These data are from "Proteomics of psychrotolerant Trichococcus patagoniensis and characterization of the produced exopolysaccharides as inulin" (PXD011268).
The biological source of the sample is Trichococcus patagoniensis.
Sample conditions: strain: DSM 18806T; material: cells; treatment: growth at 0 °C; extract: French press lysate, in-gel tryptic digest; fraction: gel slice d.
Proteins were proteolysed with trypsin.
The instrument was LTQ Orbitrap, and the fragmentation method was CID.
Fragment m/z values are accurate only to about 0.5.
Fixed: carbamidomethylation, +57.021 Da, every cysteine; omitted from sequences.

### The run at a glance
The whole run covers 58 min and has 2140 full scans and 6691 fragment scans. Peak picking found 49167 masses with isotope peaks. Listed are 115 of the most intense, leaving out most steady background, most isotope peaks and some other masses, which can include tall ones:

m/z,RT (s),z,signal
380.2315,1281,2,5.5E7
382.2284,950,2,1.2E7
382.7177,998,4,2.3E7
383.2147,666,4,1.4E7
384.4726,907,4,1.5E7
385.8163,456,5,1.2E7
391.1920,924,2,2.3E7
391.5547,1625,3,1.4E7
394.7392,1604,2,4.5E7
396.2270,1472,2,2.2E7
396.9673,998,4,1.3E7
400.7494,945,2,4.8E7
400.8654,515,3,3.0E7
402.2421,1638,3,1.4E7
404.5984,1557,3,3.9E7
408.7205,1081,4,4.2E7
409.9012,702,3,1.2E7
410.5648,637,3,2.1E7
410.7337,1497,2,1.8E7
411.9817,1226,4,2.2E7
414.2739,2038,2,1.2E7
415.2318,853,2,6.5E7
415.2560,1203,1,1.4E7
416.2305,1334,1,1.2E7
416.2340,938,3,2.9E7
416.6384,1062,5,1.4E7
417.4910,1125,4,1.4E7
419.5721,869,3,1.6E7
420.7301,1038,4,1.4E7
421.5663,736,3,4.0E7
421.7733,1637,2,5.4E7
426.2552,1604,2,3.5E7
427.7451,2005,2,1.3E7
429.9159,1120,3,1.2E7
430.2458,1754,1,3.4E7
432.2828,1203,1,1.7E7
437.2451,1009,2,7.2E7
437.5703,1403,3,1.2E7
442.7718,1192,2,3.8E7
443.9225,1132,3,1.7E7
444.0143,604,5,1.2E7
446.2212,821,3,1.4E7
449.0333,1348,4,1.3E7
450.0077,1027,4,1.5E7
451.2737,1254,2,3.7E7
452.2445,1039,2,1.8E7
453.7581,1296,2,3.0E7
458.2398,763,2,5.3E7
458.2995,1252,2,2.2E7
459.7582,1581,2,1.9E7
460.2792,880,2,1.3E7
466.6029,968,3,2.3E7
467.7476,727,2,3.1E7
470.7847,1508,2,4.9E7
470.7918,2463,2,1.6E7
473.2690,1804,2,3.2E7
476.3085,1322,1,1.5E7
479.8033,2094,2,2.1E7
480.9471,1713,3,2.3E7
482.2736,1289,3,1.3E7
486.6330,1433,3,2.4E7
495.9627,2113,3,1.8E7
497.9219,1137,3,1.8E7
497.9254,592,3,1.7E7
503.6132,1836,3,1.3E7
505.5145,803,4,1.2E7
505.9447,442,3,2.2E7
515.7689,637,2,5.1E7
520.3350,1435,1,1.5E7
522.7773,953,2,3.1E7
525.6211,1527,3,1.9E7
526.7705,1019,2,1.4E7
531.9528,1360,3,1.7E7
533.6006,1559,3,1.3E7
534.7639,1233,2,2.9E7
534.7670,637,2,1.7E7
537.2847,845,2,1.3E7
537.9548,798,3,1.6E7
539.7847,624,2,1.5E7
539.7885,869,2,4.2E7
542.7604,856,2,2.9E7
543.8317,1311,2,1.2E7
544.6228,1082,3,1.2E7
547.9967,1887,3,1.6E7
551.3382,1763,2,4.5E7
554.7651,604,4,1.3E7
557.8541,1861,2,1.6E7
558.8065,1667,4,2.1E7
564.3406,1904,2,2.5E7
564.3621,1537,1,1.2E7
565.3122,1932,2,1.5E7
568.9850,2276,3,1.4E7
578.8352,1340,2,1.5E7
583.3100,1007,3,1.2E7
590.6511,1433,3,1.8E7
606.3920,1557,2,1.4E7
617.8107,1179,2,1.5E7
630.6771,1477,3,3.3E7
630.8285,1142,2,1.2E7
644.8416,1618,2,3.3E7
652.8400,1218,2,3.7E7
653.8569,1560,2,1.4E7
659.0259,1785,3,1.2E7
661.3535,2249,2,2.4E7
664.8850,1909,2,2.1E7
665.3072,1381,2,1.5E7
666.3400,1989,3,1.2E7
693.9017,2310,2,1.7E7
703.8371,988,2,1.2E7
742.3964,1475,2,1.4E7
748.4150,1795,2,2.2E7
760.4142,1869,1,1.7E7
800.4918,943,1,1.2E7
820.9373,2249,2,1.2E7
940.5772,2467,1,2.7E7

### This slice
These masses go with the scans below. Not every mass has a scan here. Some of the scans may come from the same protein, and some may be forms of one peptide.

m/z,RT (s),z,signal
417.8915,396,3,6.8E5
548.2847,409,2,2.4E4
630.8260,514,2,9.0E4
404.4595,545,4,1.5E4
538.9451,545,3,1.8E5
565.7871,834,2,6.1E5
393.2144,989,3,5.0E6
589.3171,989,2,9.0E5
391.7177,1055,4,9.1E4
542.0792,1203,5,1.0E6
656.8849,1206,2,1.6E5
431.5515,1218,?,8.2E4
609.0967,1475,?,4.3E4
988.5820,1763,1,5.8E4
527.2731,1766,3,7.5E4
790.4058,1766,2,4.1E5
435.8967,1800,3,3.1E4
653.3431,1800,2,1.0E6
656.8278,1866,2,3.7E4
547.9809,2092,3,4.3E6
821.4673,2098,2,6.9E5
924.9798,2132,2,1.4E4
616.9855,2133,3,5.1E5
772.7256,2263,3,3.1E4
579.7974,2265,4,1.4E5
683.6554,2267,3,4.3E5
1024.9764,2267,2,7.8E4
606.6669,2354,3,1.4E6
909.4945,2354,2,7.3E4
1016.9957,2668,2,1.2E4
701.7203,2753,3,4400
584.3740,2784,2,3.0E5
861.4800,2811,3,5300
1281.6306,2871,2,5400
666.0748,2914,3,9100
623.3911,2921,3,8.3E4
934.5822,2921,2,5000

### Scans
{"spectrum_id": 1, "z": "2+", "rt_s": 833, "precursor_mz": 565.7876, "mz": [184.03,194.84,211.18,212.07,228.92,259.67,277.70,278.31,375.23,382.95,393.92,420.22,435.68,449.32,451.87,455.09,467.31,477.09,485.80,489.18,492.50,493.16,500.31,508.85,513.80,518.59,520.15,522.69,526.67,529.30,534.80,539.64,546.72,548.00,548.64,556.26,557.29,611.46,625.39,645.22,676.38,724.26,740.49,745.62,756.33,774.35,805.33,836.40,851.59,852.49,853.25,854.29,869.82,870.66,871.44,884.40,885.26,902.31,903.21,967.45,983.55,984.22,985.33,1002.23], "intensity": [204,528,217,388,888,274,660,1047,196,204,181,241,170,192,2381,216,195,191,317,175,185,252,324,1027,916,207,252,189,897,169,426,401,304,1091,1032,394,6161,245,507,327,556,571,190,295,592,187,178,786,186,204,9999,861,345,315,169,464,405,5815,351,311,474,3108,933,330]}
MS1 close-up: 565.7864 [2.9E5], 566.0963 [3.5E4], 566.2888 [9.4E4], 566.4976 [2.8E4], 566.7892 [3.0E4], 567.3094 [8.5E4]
Best candidate: NNPERLEMK
Certainty: confident
Lower-ranked matches: none in contention
Fragment matches: 212.07 b2-NH3 | 228.92 b2 | 451.87 y7^2 | 455.09 b4 | 508.85 y8^2 | 520.15 y4 | 676.38 y5 | 724.26 b6 | 853.25 b7 | 854.29 b7 13C | 884.40 y7-H2O | 902.31 y7 | 903.21 y7 13C | 984.22 b8 | 985.33 b8 13C

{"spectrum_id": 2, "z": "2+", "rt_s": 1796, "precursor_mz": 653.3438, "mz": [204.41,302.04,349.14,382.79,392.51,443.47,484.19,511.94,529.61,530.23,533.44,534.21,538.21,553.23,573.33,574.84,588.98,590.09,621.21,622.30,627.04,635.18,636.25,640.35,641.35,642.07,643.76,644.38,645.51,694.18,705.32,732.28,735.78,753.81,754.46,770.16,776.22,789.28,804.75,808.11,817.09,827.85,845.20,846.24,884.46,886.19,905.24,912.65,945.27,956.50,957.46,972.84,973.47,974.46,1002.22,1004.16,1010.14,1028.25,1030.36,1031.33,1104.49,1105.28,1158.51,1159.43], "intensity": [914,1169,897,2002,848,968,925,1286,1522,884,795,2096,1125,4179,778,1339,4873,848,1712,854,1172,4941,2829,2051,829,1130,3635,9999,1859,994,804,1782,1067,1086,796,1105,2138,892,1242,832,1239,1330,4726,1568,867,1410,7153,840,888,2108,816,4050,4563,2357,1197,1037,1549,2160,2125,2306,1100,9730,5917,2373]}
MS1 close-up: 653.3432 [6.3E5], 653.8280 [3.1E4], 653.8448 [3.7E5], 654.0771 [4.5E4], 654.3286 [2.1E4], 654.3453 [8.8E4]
Best candidate: TVTVEEINAAMK
Certainty: confident
Lower-ranked matches: none in contention
Fragment matches: 302.04 b3 | 349.14 y3 | 530.23 b5 | 534.21 y5 | 553.23 y10^2 | 644.38 prec-H2O^2 | 754.46 b7-H2O | 776.22 y7 | 886.19 b8 | 905.24 y8 | 1004.16 y9 | 1028.25 b10 | 1105.28 y10

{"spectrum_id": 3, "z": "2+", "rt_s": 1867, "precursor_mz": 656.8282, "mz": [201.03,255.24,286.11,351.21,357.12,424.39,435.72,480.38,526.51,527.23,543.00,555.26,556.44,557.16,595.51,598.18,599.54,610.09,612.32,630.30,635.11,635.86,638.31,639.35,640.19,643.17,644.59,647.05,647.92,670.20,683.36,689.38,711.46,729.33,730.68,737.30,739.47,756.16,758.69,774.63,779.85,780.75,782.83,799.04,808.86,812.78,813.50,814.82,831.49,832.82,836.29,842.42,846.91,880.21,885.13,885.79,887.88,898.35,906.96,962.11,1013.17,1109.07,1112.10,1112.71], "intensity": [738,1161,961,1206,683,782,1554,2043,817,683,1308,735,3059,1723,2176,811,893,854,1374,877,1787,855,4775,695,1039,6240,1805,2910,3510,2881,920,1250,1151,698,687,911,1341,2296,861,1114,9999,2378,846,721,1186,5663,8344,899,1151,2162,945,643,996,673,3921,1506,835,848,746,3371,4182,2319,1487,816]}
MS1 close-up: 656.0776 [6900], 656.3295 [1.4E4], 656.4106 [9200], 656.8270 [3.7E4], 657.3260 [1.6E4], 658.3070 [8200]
Best candidate: AEVQEIYEFGK
Certainty: confident
Lower-ranked matches: none in contention
Fragment matches: 201.03 b2 | 351.21 y3 | 556.44 y9^2 | 557.16 b5 | 643.17 y5 | 647.92 prec-H2O^2 | 670.20 b6 | 756.16 y6 | 885.13 y7 | 962.11 b8 | 1013.17 y8 | 1112.10 y9

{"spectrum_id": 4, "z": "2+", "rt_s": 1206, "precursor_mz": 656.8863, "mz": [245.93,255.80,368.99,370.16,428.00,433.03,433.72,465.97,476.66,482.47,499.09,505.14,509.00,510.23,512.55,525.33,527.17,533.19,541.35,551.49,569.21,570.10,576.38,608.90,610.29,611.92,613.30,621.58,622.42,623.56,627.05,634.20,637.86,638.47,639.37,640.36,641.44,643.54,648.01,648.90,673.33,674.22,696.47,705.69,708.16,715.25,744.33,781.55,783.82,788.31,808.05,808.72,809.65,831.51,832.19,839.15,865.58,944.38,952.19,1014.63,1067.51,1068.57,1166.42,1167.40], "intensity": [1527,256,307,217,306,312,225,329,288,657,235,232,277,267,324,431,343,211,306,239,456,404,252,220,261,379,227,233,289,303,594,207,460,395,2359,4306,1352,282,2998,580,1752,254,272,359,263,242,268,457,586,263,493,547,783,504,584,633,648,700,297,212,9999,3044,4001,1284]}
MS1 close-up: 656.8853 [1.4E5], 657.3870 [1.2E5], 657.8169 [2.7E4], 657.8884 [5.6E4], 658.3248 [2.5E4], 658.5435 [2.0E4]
Best candidate: RVLLSAPAGSDVK
Certainty: confident
Lower-ranked matches: none in contention
Fragment matches: 245.93 y2 | 482.47 b4 | 505.14 y5 | 541.35 a5 | 569.21 b5 | 576.38 y6 | 622.42 b6-H2O | 640.36 b6 | 641.44 b6 13C | 648.01 prec-H2O^2 | 673.33 y7 | 674.22 y7 13C | 744.33 y8 | 865.58 b9 | 944.38 y10 | 1067.51 b11 | 1068.57 b11 13C | 1166.42 b12 | 1167.40 b12 13C

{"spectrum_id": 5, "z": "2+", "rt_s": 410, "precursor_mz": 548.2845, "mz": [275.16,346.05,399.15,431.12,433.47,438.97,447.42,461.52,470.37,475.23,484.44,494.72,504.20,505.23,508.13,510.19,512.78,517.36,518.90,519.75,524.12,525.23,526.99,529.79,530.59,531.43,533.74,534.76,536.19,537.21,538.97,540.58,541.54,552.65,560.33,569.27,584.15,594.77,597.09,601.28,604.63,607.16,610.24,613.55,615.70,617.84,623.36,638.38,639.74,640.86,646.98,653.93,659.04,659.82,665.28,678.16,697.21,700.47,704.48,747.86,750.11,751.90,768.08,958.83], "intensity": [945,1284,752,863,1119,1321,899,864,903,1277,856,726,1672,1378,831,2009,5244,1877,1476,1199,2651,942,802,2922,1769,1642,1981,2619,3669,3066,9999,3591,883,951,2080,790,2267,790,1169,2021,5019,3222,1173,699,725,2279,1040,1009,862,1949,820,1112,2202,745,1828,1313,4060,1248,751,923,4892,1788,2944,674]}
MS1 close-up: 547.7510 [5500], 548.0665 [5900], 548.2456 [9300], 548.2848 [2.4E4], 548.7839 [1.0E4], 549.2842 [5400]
Best candidate: AGAQAHVDAGAK
Certainty: confident
Lower-ranked matches: none in contention
Fragment matches: 275.16 y3 | 346.05 y4 | 399.15 b5 | 512.78 y11^2 | 536.19 b6 | 538.97 prec-H2O^2 | 560.33 y6 | 697.21 y7 | 750.11 b8 | 768.08 y8

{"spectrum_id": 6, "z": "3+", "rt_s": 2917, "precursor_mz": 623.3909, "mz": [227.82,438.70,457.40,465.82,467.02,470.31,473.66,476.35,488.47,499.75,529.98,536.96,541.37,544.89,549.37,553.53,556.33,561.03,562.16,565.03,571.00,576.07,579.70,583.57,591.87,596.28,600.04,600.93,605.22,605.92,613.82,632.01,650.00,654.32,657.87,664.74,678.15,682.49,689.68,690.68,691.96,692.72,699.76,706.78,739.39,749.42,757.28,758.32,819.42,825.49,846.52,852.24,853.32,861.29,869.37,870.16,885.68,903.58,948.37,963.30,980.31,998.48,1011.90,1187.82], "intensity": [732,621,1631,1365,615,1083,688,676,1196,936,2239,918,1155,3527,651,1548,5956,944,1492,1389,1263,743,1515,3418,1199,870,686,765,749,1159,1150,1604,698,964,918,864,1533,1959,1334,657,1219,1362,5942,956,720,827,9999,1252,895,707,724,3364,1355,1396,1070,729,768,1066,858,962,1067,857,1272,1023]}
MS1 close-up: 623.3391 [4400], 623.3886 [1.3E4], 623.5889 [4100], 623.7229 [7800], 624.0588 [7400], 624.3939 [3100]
Best candidate: VKIVSSIASLIGETPIIK
Certainty: fairly confident
Lower-ranked matches: none in contention
Fragment matches: 470.31 y4 | 499.75 b10^2 | 556.33 b11^2 | 576.07 b12-H2O^2 | 682.49 y6-H2O | 699.76 b14^2 | 757.28 y7 | 758.32 y7 13C | 885.68 b9 | 998.48 b10

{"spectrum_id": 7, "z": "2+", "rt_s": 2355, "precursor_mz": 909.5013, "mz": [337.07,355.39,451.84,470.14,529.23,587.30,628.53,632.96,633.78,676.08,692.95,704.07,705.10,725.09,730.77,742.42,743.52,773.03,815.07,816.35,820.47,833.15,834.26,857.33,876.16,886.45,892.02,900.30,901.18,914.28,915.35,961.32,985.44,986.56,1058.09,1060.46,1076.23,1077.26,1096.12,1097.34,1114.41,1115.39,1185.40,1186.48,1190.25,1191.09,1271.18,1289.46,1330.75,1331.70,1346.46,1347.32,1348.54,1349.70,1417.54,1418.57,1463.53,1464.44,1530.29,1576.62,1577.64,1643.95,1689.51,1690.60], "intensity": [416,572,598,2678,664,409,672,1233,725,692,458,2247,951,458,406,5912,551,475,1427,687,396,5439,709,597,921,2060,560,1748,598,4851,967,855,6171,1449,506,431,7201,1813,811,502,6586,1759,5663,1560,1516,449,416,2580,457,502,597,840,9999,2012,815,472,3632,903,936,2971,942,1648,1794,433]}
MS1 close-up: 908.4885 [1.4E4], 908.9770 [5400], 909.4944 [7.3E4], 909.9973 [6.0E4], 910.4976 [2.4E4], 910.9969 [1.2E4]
Best candidate: KLLDYAEAGDNVGALLR
Certainty: confident
Lower-ranked matches: none in contention
Fragment matches: 337.07 b3-H2O | 470.14 b4 | 529.23 y5 | 632.96 b5 | 676.08 a6 | 704.07 b6 | 705.10 b6 13C | 742.42 y7 | 743.52 y7 13C | 815.07 b7-H2O | 816.35 b7-NH3 | 833.15 b7 | 834.26 b7 13C | 857.33 y8 | 886.45 b8-H2O | 900.30 prec-H2O^2 | 914.28 y9 | 915.35 y9 13C | 961.32 b9 | 985.44 y10 | 986.56 y10 13C | 1076.23 b10 | 1077.26 b10 13C | 1114.41 y11 | 1115.39 y11 13C | 1185.40 y12 | 1186.48 y12 13C | 1190.25 b11 | 1191.09 b11 13C | 1289.46 b12 | 1346.46 b13 | 1348.54 y13 | 1349.70 y13 13C | 1417.54 b14 | 1418.57 b14 13C | 1463.53 y14 | 1464.44 y14 13C | 1576.62 y15 | 1577.64 y15 13C | 1689.51 y16 | 1690.60 y16 13C

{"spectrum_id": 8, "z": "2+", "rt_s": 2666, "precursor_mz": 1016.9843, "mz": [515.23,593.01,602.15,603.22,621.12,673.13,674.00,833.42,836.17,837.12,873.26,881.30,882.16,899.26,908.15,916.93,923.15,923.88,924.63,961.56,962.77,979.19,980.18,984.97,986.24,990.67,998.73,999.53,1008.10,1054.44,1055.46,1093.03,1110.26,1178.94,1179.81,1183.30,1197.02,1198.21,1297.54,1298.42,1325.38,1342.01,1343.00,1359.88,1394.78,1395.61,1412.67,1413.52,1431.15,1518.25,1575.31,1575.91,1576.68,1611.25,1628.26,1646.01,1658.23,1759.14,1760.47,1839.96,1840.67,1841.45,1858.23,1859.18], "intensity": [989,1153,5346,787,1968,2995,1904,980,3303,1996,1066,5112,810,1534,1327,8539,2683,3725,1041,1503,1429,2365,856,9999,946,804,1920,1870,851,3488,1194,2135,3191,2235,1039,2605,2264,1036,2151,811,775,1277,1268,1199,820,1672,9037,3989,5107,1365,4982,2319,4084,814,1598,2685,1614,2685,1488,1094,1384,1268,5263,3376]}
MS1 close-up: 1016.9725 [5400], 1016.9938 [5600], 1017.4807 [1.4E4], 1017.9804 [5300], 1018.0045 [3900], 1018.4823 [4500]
Best candidate: TVAWYDNEMSYASQLVR
Certainty: confident
Lower-ranked matches: none in contention
Fragment matches: 515.23 y4 | 593.01 a5 | 602.15 y5 | 621.12 b5 | 673.13 y6 | 836.17 y7 | 837.12 y7 13C | 881.30 y14^2 | 916.93 y15^2 | 923.15 y8 | 979.19 b8 | 980.18 b8 13C | 1008.10 prec-H2O^2 | 1054.44 y9 | 1055.46 y9 13C | 1110.26 b9 | 1183.30 y10 | 1297.54 y11 | 1298.42 y11 13C | 1412.67 y12 | 1413.52 y12 13C | 1431.15 b12 | 1518.25 b13 | 1575.31 y13 | 1840.67 b16-H2O

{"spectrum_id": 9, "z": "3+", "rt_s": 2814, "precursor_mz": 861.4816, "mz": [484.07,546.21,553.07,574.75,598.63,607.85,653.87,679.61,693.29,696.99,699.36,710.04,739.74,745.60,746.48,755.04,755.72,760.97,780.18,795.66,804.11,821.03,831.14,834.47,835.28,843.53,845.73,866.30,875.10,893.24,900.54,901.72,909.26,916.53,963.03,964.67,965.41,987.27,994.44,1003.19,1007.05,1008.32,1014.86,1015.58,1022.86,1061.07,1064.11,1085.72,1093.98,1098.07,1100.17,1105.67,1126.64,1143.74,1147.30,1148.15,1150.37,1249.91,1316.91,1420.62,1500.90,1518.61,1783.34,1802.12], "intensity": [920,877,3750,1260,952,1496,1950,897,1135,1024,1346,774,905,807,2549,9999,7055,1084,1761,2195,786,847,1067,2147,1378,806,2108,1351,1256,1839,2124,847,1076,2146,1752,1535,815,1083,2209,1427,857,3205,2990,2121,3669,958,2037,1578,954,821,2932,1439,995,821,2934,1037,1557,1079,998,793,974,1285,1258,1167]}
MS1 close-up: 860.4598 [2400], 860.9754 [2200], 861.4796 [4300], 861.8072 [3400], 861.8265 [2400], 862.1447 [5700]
Best candidate: VAIVGITPIVTPGVGVTDLSM(ox)EELR
Certainty: fairly confident
Lower-ranked matches: none in contention
Fragment matches: 546.21 y4 | 553.07 b6 | 693.29 y5 | 780.18 y6 | 845.73 b18^2 | 893.24 y7 | 916.53 y17^2 | 965.41 y18^2 | 1008.32 y8 | 1015.58 y19^2 | 1150.37 y22^2 | 1518.61 y14

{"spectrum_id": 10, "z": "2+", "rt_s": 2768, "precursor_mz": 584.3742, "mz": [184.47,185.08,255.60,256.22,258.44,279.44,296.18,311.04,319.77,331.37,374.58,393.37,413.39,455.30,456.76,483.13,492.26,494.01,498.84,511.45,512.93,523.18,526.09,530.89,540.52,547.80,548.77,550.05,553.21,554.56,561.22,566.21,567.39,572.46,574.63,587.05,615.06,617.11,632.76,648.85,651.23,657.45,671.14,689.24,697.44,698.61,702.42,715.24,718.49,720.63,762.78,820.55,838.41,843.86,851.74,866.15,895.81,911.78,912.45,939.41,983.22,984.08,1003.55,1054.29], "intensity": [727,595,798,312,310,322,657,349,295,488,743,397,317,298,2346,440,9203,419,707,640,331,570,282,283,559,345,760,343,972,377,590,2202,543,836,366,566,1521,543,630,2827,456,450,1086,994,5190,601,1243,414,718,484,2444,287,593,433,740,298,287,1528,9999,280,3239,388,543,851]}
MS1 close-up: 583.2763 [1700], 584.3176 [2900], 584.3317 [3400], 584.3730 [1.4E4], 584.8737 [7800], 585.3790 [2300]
Best candidate: LAAPLDLLITK
Certainty: fairly confident
Lower-ranked matches: none in contention
Fragment matches: 185.08 b2 | 456.76 y8^2 | 492.26 y9^2 | 553.21 a6 | 702.42 y6 | 912.45 y8 | 983.22 y9 | 984.08 y9 13C | 1003.55 b10-H2O | 1054.29 y10

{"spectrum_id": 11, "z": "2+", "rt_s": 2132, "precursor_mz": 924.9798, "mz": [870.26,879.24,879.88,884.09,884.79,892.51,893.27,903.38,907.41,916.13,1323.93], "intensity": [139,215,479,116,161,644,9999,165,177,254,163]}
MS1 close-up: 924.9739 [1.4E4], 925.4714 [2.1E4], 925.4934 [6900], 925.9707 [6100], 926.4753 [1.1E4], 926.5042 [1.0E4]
Best candidate: M(ox)RLNIILECVETGER
Certainty: tentative
Lower-ranked matches: none in contention
Fragment matches: 916.13 prec-H2O^2

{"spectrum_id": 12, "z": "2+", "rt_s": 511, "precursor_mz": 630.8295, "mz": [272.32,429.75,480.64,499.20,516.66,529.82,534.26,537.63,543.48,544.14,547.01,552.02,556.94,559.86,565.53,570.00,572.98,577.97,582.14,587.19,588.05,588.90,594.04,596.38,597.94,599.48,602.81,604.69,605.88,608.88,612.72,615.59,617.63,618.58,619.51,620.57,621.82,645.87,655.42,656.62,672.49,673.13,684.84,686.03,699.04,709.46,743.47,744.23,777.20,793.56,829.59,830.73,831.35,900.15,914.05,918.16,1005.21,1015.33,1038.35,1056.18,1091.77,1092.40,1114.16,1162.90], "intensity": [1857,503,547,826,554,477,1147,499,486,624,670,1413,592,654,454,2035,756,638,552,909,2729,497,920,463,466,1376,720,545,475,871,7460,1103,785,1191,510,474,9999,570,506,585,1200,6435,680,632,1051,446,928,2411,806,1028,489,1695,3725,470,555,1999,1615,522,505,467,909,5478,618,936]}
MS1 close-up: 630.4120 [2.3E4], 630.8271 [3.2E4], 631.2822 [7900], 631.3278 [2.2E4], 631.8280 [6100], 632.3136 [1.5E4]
Best candidate: PASSSSAPTQTVK
Certainty: confident
Lower-ranked matches: none in contention
Fragment matches: 570.00 b7-H2O | 582.14 y12^2 | 588.05 b7 | 588.90 b7 13C | 621.82 prec-H2O^2 | 673.13 y6 | 744.23 y7 | 831.35 y8 | 900.15 y9-H2O | 914.05 b10 | 918.16 y9 | 1005.21 y10 | 1015.33 b11 | 1092.40 y11 | 1114.16 b12

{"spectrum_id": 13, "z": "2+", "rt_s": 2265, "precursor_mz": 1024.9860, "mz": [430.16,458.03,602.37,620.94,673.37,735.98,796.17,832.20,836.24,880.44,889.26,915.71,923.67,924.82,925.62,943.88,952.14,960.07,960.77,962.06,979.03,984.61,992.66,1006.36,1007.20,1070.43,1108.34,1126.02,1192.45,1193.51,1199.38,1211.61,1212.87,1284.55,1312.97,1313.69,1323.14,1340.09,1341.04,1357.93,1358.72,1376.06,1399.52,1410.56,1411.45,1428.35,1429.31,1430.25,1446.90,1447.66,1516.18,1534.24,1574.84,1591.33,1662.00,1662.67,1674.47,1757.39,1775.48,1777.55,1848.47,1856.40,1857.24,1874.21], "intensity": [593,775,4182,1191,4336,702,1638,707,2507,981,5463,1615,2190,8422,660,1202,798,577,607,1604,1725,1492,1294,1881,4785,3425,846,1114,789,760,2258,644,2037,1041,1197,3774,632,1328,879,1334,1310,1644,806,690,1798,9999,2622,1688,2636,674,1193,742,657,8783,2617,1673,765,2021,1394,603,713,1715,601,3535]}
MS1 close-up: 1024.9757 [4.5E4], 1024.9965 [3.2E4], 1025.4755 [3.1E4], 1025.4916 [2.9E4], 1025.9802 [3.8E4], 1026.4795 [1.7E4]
Compared with scan 8, this peptide measures about 16.00 Da heavier. Recurring here: scan 8's b5, b8, y5, y6 and y7. Shifted by that mass: that scan's b13 to 1534.24, y9 to 1070.43, y10 to 1199.38, y11 to 1313.69, y12 to 1428.35.
Best candidate: TVAWYDNEM(ox)SYASQLVR
Certainty: confident
Lower-ranked matches: none in contention
Fragment matches: 430.16 a4 | 458.03 b4 | 602.37 y5 | 620.94 b5 | 673.37 y6 | 735.98 b6 | 796.17 y13^2 | 832.20 b7-H2O | 836.24 y7 | 880.44 y14-H2O^2 | 889.26 y14^2 | 924.82 y15^2 | 979.03 b8 | 1070.43 y9 | 1108.34 b9-H2O | 1199.38 y10 | 1313.69 y11 | 1410.56 y12-H2O | 1411.45 y12-NH3 | 1428.35 y12 | 1429.31 y12 13C | 1534.24 b13 | 1591.33 y13 | 1662.67 b14 | 1775.48 b15 | 1777.55 y14 | 1848.47 y15

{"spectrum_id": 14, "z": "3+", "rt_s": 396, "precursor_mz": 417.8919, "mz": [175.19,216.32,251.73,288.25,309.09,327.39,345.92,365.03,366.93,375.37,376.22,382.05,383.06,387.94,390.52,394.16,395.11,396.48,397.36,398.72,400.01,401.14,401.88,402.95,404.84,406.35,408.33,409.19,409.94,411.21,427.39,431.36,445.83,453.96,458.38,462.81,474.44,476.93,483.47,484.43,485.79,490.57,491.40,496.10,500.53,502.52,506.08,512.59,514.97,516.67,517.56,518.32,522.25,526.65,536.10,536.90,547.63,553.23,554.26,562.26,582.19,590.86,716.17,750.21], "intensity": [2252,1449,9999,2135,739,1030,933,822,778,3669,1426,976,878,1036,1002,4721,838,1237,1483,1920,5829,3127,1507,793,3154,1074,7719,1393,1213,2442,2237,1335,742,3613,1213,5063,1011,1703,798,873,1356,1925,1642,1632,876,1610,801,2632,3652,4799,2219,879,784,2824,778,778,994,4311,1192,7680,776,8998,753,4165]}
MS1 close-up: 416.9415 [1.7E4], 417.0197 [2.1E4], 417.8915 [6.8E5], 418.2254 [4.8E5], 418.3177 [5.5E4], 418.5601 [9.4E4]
Relative to scan 5, the neutral mass is about 156.10 Da heavier. Recurring here: that scan's b6 and b8. Shifted by that mass, divided by the ion's charge: that scan's y6 to 716.17 (y7 here), y11^2 to 590.86 (y12^2 here).
Best candidate: AGAQAHVDAGAKR
Certainty: confident
Lower-ranked matches: none in contention
Fragment matches: 175.19 y1 | 251.73 y5^2 | 375.37 y11^3 or b8^2 | 382.05 b5-NH3 | 394.16 y12^3 | 411.21 b9^2 | 427.39 y8^2 | 462.81 y9^2 | 526.65 y10^2 | 536.10 b6 | 562.26 y11^2 | 590.86 y12^2 | 716.17 y7 | 750.21 b8

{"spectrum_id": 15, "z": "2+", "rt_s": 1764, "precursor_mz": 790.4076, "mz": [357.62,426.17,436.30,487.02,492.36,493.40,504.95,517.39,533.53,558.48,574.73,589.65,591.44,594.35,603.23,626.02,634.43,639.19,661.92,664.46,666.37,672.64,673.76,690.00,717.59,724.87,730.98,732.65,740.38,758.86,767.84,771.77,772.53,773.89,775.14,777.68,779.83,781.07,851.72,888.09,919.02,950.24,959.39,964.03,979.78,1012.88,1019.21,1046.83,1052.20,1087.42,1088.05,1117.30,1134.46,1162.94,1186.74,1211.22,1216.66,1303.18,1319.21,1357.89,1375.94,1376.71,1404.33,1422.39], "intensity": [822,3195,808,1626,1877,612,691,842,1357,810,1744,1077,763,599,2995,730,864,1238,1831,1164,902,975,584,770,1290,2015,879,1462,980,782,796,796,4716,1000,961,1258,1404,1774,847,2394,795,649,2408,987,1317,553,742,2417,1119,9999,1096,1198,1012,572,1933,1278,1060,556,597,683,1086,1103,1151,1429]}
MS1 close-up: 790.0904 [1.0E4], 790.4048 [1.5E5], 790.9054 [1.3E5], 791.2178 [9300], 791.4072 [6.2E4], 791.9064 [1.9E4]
Best candidate: ETYVGAANIQSLEGK
Certainty: confident
Lower-ranked matches: none in contention
Fragment matches: 603.23 b6-H2O | 959.39 y9 | 1087.42 y11 | 1117.30 b11-NH3 | 1134.46 b11 | 1186.74 y12 | 1376.71 b13

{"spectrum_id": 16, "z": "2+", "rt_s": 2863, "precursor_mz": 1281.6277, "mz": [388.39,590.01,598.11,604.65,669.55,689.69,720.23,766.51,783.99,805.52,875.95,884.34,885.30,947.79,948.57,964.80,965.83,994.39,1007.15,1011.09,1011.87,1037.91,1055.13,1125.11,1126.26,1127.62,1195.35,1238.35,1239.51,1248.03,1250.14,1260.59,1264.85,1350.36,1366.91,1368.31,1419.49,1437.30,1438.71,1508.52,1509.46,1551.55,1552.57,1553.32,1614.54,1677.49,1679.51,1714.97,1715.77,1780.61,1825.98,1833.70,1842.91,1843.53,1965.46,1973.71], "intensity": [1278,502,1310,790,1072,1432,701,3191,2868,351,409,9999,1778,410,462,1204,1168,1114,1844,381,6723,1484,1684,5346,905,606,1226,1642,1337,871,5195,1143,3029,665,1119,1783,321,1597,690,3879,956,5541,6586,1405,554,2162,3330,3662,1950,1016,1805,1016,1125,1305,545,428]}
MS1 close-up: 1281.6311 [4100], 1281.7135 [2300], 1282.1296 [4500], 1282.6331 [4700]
Best candidate: AGLFLAM(ox)QYPSEIAGITNAEFM(ox)R
Certainty: fairly confident
Lower-ranked matches: none in contention
Fragment matches: 598.11 y4 | 720.23 b7 | 884.34 y7 | 885.30 y7 13C | 994.39 b9-NH3 | 1011.09 b9 | 1125.11 y10 | 1126.26 y10 13C | 1195.35 b11 | 1238.35 y11 | 1239.51 y11 13C | 1350.36 y12-NH3 | 1419.49 b13-H2O | 1437.30 b13 or y13-NH3 | 1508.52 b14 | 1509.46 b14 13C | 1551.55 y14 | 1552.57 y14 13C | 1714.97 y15 | 1842.91 y16

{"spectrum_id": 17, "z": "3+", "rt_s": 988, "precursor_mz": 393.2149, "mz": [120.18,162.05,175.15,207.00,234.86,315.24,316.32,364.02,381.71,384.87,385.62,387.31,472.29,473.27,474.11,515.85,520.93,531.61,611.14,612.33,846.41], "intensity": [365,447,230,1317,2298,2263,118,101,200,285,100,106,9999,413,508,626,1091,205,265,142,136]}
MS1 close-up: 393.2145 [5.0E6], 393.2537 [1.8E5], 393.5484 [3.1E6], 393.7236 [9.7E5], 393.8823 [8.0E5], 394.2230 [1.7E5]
Best candidate: FSPAKEELTR
Certainty: confident
Lower-ranked matches: none in contention
Fragment matches: 175.15 y1 | 207.00 a2 | 234.86 b2 | 315.24 y5-H2O^2 or y8^3 | 472.29 y8^2 | 515.85 y9^2 | 846.41 y7

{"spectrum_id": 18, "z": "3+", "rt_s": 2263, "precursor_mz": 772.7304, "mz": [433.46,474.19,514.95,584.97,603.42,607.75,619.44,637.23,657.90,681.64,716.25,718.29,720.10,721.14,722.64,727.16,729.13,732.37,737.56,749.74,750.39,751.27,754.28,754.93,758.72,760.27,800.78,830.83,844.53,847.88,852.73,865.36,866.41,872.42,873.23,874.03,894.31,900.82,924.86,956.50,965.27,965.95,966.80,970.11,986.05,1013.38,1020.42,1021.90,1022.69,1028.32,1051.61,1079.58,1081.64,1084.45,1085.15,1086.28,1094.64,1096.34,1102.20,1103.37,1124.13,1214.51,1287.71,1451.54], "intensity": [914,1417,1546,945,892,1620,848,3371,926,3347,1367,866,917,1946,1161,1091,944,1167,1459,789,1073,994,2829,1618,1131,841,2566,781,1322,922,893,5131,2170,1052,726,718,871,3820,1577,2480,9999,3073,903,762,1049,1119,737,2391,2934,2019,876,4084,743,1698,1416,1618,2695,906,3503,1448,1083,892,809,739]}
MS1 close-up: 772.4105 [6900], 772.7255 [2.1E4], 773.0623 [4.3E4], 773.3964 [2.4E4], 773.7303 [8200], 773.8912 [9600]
Best candidate: ASDIELSRTEWYDLYKAAGK
Certainty: confident
Lower-ranked matches: none in contention
Fragment matches: 474.19 y5 | 607.75 y10^2 | 637.23 y6 | 681.64 y17^3 or b17^3 | 716.25 b7 | 720.10 y18^3 | 722.64 y12^2 | 732.37 y7-H2O | 750.39 y7 | 800.78 y13^2 | 844.53 y14^2 | 865.36 y8 | 866.41 y8 13C | 872.42 b8 | 873.23 b8 13C | 900.82 y15^2 | 965.27 y16^2 | 986.05 b16^2 | 1021.90 y17^2 or b17^2 | 1028.32 y9 | 1079.58 y18^2 | 1102.20 b10 | 1103.37 b10 13C | 1214.51 y10 | 1451.54 b12

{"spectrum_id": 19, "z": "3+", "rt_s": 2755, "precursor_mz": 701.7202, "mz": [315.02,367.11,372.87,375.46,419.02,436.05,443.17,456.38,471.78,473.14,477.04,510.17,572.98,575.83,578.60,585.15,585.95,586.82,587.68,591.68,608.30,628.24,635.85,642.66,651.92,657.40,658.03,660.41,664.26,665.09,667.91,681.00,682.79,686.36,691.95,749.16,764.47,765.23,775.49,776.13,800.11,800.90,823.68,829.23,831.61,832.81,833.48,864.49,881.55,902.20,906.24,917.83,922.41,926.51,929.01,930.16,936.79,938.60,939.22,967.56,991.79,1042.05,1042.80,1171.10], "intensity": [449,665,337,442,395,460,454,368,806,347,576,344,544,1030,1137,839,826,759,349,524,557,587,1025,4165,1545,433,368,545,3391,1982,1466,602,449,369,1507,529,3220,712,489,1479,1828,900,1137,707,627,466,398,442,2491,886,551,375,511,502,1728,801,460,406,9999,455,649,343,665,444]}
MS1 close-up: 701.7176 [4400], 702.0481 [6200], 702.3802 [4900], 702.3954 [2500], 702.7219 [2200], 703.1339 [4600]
Best candidate: LLDYAEAGDNVGALLRGVTR
Certainty: confident
Lower-ranked matches: none in contention
Fragment matches: 471.78 y9^2 | 578.60 y11^2 | 635.85 y12^2 | 664.26 y13^2 or y19^3 | 764.47 y15^2 | 800.11 y16^2 | 833.48 b8 | 881.55 y17^2 | 939.22 y18^2

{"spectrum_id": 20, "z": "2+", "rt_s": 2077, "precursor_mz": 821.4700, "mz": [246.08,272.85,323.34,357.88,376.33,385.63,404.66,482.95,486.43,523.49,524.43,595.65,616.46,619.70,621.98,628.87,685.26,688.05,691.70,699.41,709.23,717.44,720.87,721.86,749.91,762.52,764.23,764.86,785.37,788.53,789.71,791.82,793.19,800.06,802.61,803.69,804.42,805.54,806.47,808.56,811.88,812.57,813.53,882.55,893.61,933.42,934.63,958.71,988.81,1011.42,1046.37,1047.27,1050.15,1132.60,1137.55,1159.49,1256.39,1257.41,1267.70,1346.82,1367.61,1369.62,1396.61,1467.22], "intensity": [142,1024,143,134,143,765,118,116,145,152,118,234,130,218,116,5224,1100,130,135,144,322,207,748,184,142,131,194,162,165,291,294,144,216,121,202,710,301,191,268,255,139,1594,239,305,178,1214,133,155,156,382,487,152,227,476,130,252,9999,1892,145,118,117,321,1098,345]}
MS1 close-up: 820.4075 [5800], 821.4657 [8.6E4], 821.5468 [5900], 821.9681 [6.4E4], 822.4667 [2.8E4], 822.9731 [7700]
Best candidate: NSAIPLLDTTKIEAR
Certainty: confident
Lower-ranked matches: none in contention
Fragment matches: 272.85 b3 | 619.70 y11-H2O^2 | 628.87 y11^2 | 685.26 y12^2 | 709.23 b7 | 717.44 y6 | 720.87 y13^2 | 812.57 prec-H2O^2 | 933.42 y8 | 1046.37 y9 | 1047.27 y9 13C | 1159.49 y10 | 1256.39 y11 | 1257.41 y11 13C | 1369.62 y12 | 1396.61 b13

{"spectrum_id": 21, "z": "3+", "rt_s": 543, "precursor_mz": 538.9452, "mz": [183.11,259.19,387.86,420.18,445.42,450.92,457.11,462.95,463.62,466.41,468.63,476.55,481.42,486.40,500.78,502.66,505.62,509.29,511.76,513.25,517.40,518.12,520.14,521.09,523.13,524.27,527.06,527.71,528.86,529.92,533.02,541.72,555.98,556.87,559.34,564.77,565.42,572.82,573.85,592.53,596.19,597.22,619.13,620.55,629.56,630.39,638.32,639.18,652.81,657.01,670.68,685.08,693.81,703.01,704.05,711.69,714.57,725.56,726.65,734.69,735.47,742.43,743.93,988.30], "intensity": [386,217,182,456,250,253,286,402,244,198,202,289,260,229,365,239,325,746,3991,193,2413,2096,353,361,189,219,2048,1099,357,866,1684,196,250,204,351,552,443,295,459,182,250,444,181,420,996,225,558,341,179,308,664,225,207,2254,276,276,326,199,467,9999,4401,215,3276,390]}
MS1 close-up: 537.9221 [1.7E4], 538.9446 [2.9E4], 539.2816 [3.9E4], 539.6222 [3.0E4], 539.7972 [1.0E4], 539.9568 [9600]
Best candidate: (pyro)-QVEEEM(ox)KDRPVKK
Certainty: confident
Lower-ranked matches: none in contention
Fragment matches: 183.11 a2 | 509.29 y8^2 | 533.02 prec-H2O^3 | 572.82 b9^2 | 573.85 y9^2 | 629.56 y10-H2O^2 | 638.32 y10^2 | 703.01 y11^2 | 734.69 b12^2 | 742.43 y6 | 988.30 b8

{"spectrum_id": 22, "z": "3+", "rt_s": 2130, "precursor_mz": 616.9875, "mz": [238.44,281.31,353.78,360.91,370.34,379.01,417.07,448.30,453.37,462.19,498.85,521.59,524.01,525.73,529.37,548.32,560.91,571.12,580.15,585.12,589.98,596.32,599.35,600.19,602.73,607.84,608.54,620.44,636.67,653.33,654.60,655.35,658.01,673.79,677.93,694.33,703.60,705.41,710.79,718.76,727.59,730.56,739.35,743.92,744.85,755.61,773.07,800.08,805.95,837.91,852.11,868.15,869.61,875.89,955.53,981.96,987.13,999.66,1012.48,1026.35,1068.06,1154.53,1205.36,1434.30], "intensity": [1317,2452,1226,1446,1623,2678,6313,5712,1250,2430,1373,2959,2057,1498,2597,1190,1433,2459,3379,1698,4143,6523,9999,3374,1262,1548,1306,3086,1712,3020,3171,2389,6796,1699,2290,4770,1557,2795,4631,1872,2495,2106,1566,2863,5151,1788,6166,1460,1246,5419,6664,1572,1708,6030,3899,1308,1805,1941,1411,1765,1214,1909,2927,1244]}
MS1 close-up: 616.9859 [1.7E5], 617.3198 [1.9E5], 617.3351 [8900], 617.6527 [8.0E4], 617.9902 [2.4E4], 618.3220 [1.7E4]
Best candidate: M(ox)RLNIILECVETGER
Certainty: confident
Lower-ranked matches: none in contention
Fragment matches: 417.07 b3 | 462.19 y4 | 580.15 b9^2 | 694.33 b11^2 | 739.35 b6-H2O | 744.85 b12^2 | 773.07 y13^2 or b13^2 | 837.91 b14^2 | 999.66 b8

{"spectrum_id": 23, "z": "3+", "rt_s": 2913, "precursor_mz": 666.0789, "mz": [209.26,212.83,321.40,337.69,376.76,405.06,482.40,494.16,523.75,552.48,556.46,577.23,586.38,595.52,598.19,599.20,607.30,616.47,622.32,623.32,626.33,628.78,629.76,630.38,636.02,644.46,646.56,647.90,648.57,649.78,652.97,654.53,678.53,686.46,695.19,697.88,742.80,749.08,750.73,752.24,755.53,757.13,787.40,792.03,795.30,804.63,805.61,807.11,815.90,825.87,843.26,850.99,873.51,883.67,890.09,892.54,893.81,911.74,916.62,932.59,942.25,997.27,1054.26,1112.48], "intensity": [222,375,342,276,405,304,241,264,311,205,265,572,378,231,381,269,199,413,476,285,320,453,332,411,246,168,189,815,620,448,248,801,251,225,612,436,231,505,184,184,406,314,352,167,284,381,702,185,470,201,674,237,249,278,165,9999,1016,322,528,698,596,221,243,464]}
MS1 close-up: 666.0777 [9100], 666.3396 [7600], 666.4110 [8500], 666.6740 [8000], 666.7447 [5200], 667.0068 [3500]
Best candidate: IVSSIASLIGETPIIKLNK
Certainty: fairly confident
Lower-ranked matches: none in contention
Fragment matches: 749.08 y14^2 | 805.61 y15^2 | 892.54 y17^2 | 942.25 y18^2

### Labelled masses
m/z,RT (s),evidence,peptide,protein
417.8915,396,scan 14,AGAQAHVDAGAKR,Glyceraldehyde-3-phosphate dehydrogenase (A0A2T5IN64)
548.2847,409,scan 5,AGAQAHVDAGAK,Glyceraldehyde-3-phosphate dehydrogenase (A0A2T5IN64)
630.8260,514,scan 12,PASSSSAPTQTVK,yidC
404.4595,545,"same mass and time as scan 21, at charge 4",(pyro)-QVEEEM(ox)KDRPVKK,yidC
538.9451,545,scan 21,(pyro)-QVEEEM(ox)KDRPVKK,yidC
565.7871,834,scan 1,NNPERLEMK,rpmG
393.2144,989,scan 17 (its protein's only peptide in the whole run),FSPAKEELTR,Capsular polysaccharide biosynthesis protein CpsC (A0A2T5IQD2) (rests on one peptide)
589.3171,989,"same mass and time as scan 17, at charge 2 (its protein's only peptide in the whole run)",FSPAKEELTR,Capsular polysaccharide biosynthesis protein CpsC (A0A2T5IQD2) (rests on one peptide)
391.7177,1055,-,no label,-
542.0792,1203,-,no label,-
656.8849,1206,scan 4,RVLLSAPAGSDVK,Glyceraldehyde-3-phosphate dehydrogenase (A0A2T5IN64)
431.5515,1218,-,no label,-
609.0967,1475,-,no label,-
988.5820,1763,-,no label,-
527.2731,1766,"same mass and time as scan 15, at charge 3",ETYVGAANIQSLEGK,Putative phosphoribosyltransferase (A0A2T5IMQ7)
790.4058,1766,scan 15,ETYVGAANIQSLEGK,Putative phosphoribosyltransferase (A0A2T5IMQ7)
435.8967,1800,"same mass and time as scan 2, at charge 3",TVTVEEINAAMK,Glyceraldehyde-3-phosphate dehydrogenase (A0A2T5IN64)
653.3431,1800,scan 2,TVTVEEINAAMK,Glyceraldehyde-3-phosphate dehydrogenase (A0A2T5IN64)
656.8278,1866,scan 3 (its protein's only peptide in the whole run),AEVQEIYEFGK,Cof subfamily protein (Haloacid dehalogenase superfamily)/HAD superfamily hydrolase (TIGR01484 family) (A0A2T5IQH3) (rests on one peptide)
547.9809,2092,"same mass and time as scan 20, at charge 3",NSAIPLLDTTKIEAR,dapH
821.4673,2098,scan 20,NSAIPLLDTTKIEAR,dapH
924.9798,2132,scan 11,M(ox)RLNIILECVETGER (uncertain),"rpmG, if the peptide is right"
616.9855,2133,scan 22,M(ox)RLNIILECVETGER,rpmG
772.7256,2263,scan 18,ASDIELSRTEWYDLYKAAGK,Putative oxidoreductase (A0A2T5IJK2)
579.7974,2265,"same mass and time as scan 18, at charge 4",ASDIELSRTEWYDLYKAAGK,Putative oxidoreductase (A0A2T5IJK2)
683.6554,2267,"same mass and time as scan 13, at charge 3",TVAWYDNEM(ox)SYASQLVR,Glyceraldehyde-3-phosphate dehydrogenase (A0A2T5IN64)
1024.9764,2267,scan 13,TVAWYDNEM(ox)SYASQLVR,Glyceraldehyde-3-phosphate dehydrogenase (A0A2T5IN64)
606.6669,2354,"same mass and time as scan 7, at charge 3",KLLDYAEAGDNVGALLR,tuf
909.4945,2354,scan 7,KLLDYAEAGDNVGALLR,tuf
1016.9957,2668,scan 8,TVAWYDNEMSYASQLVR,Glyceraldehyde-3-phosphate dehydrogenase (A0A2T5IN64)
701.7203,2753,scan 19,LLDYAEAGDNVGALLRGVTR,tuf
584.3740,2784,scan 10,LAAPLDLLITK,Putative phosphoribosyltransferase (A0A2T5IMQ7)
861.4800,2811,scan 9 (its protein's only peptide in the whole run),VAIVGITPIVTPGVGVTDLSM(ox)EELR,Phosphate-binding protein (A0A2T5IMM3) (rests on one peptide)
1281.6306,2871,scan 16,AGLFLAM(ox)QYPSEIAGITNAEFM(ox)R,Iron-regulated ABC transporter ATPase subunit SufC (A0A2T5IIU6)
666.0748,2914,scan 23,IVSSIASLIGETPIIKLNK,Cysteine synthase (A0A2T5IP97)
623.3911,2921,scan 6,VKIVSSIASLIGETPIIK,Cysteine synthase (A0A2T5IP97)
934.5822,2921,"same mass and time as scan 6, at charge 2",VKIVSSIASLIGETPIIK,Cysteine synthase (A0A2T5IP97)

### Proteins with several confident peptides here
- Scans 1 and 22: 2 peptides of Large ribosomal subunit protein bL33 (rpmG, A0A2T5IQ46). These scans cover residues 1-15 and 25-33 of its 49 residues. Scan 11 may belong here too.
- Scans 2, 4, 5, 8, 13 and 14: 5 peptides of Glyceraldehyde-3-phosphate dehydrogenase (C8U37_105161, A0A2T5IN64). These scans cover residues 104-128, 252-263 and 309-325 of its 333 residues.
- Scans 6 and 23: 2 peptides of Cysteine synthase (C8U37_10336, A0A2T5IP97). These scans cover residues 2-22 of its 308 residues.
- Scans 7 and 19: 2 peptides of Elongation factor Tu (tuf, A0A2T5IP87). These scans cover residues 265-285 of its 395 residues.
- Scans 10 and 15: 2 peptides of Putative phosphoribosyltransferase (C8U37_1052, A0A2T5IMQ7). These scans cover residues 45-55 and 107-121 of its 217 residues.
- Scans 12 and 21: 2 peptides of Membrane protein insertase YidC (yidC, A0A2T5ILF0). These scans cover residues 258-270 and 277-289 of its 312 residues.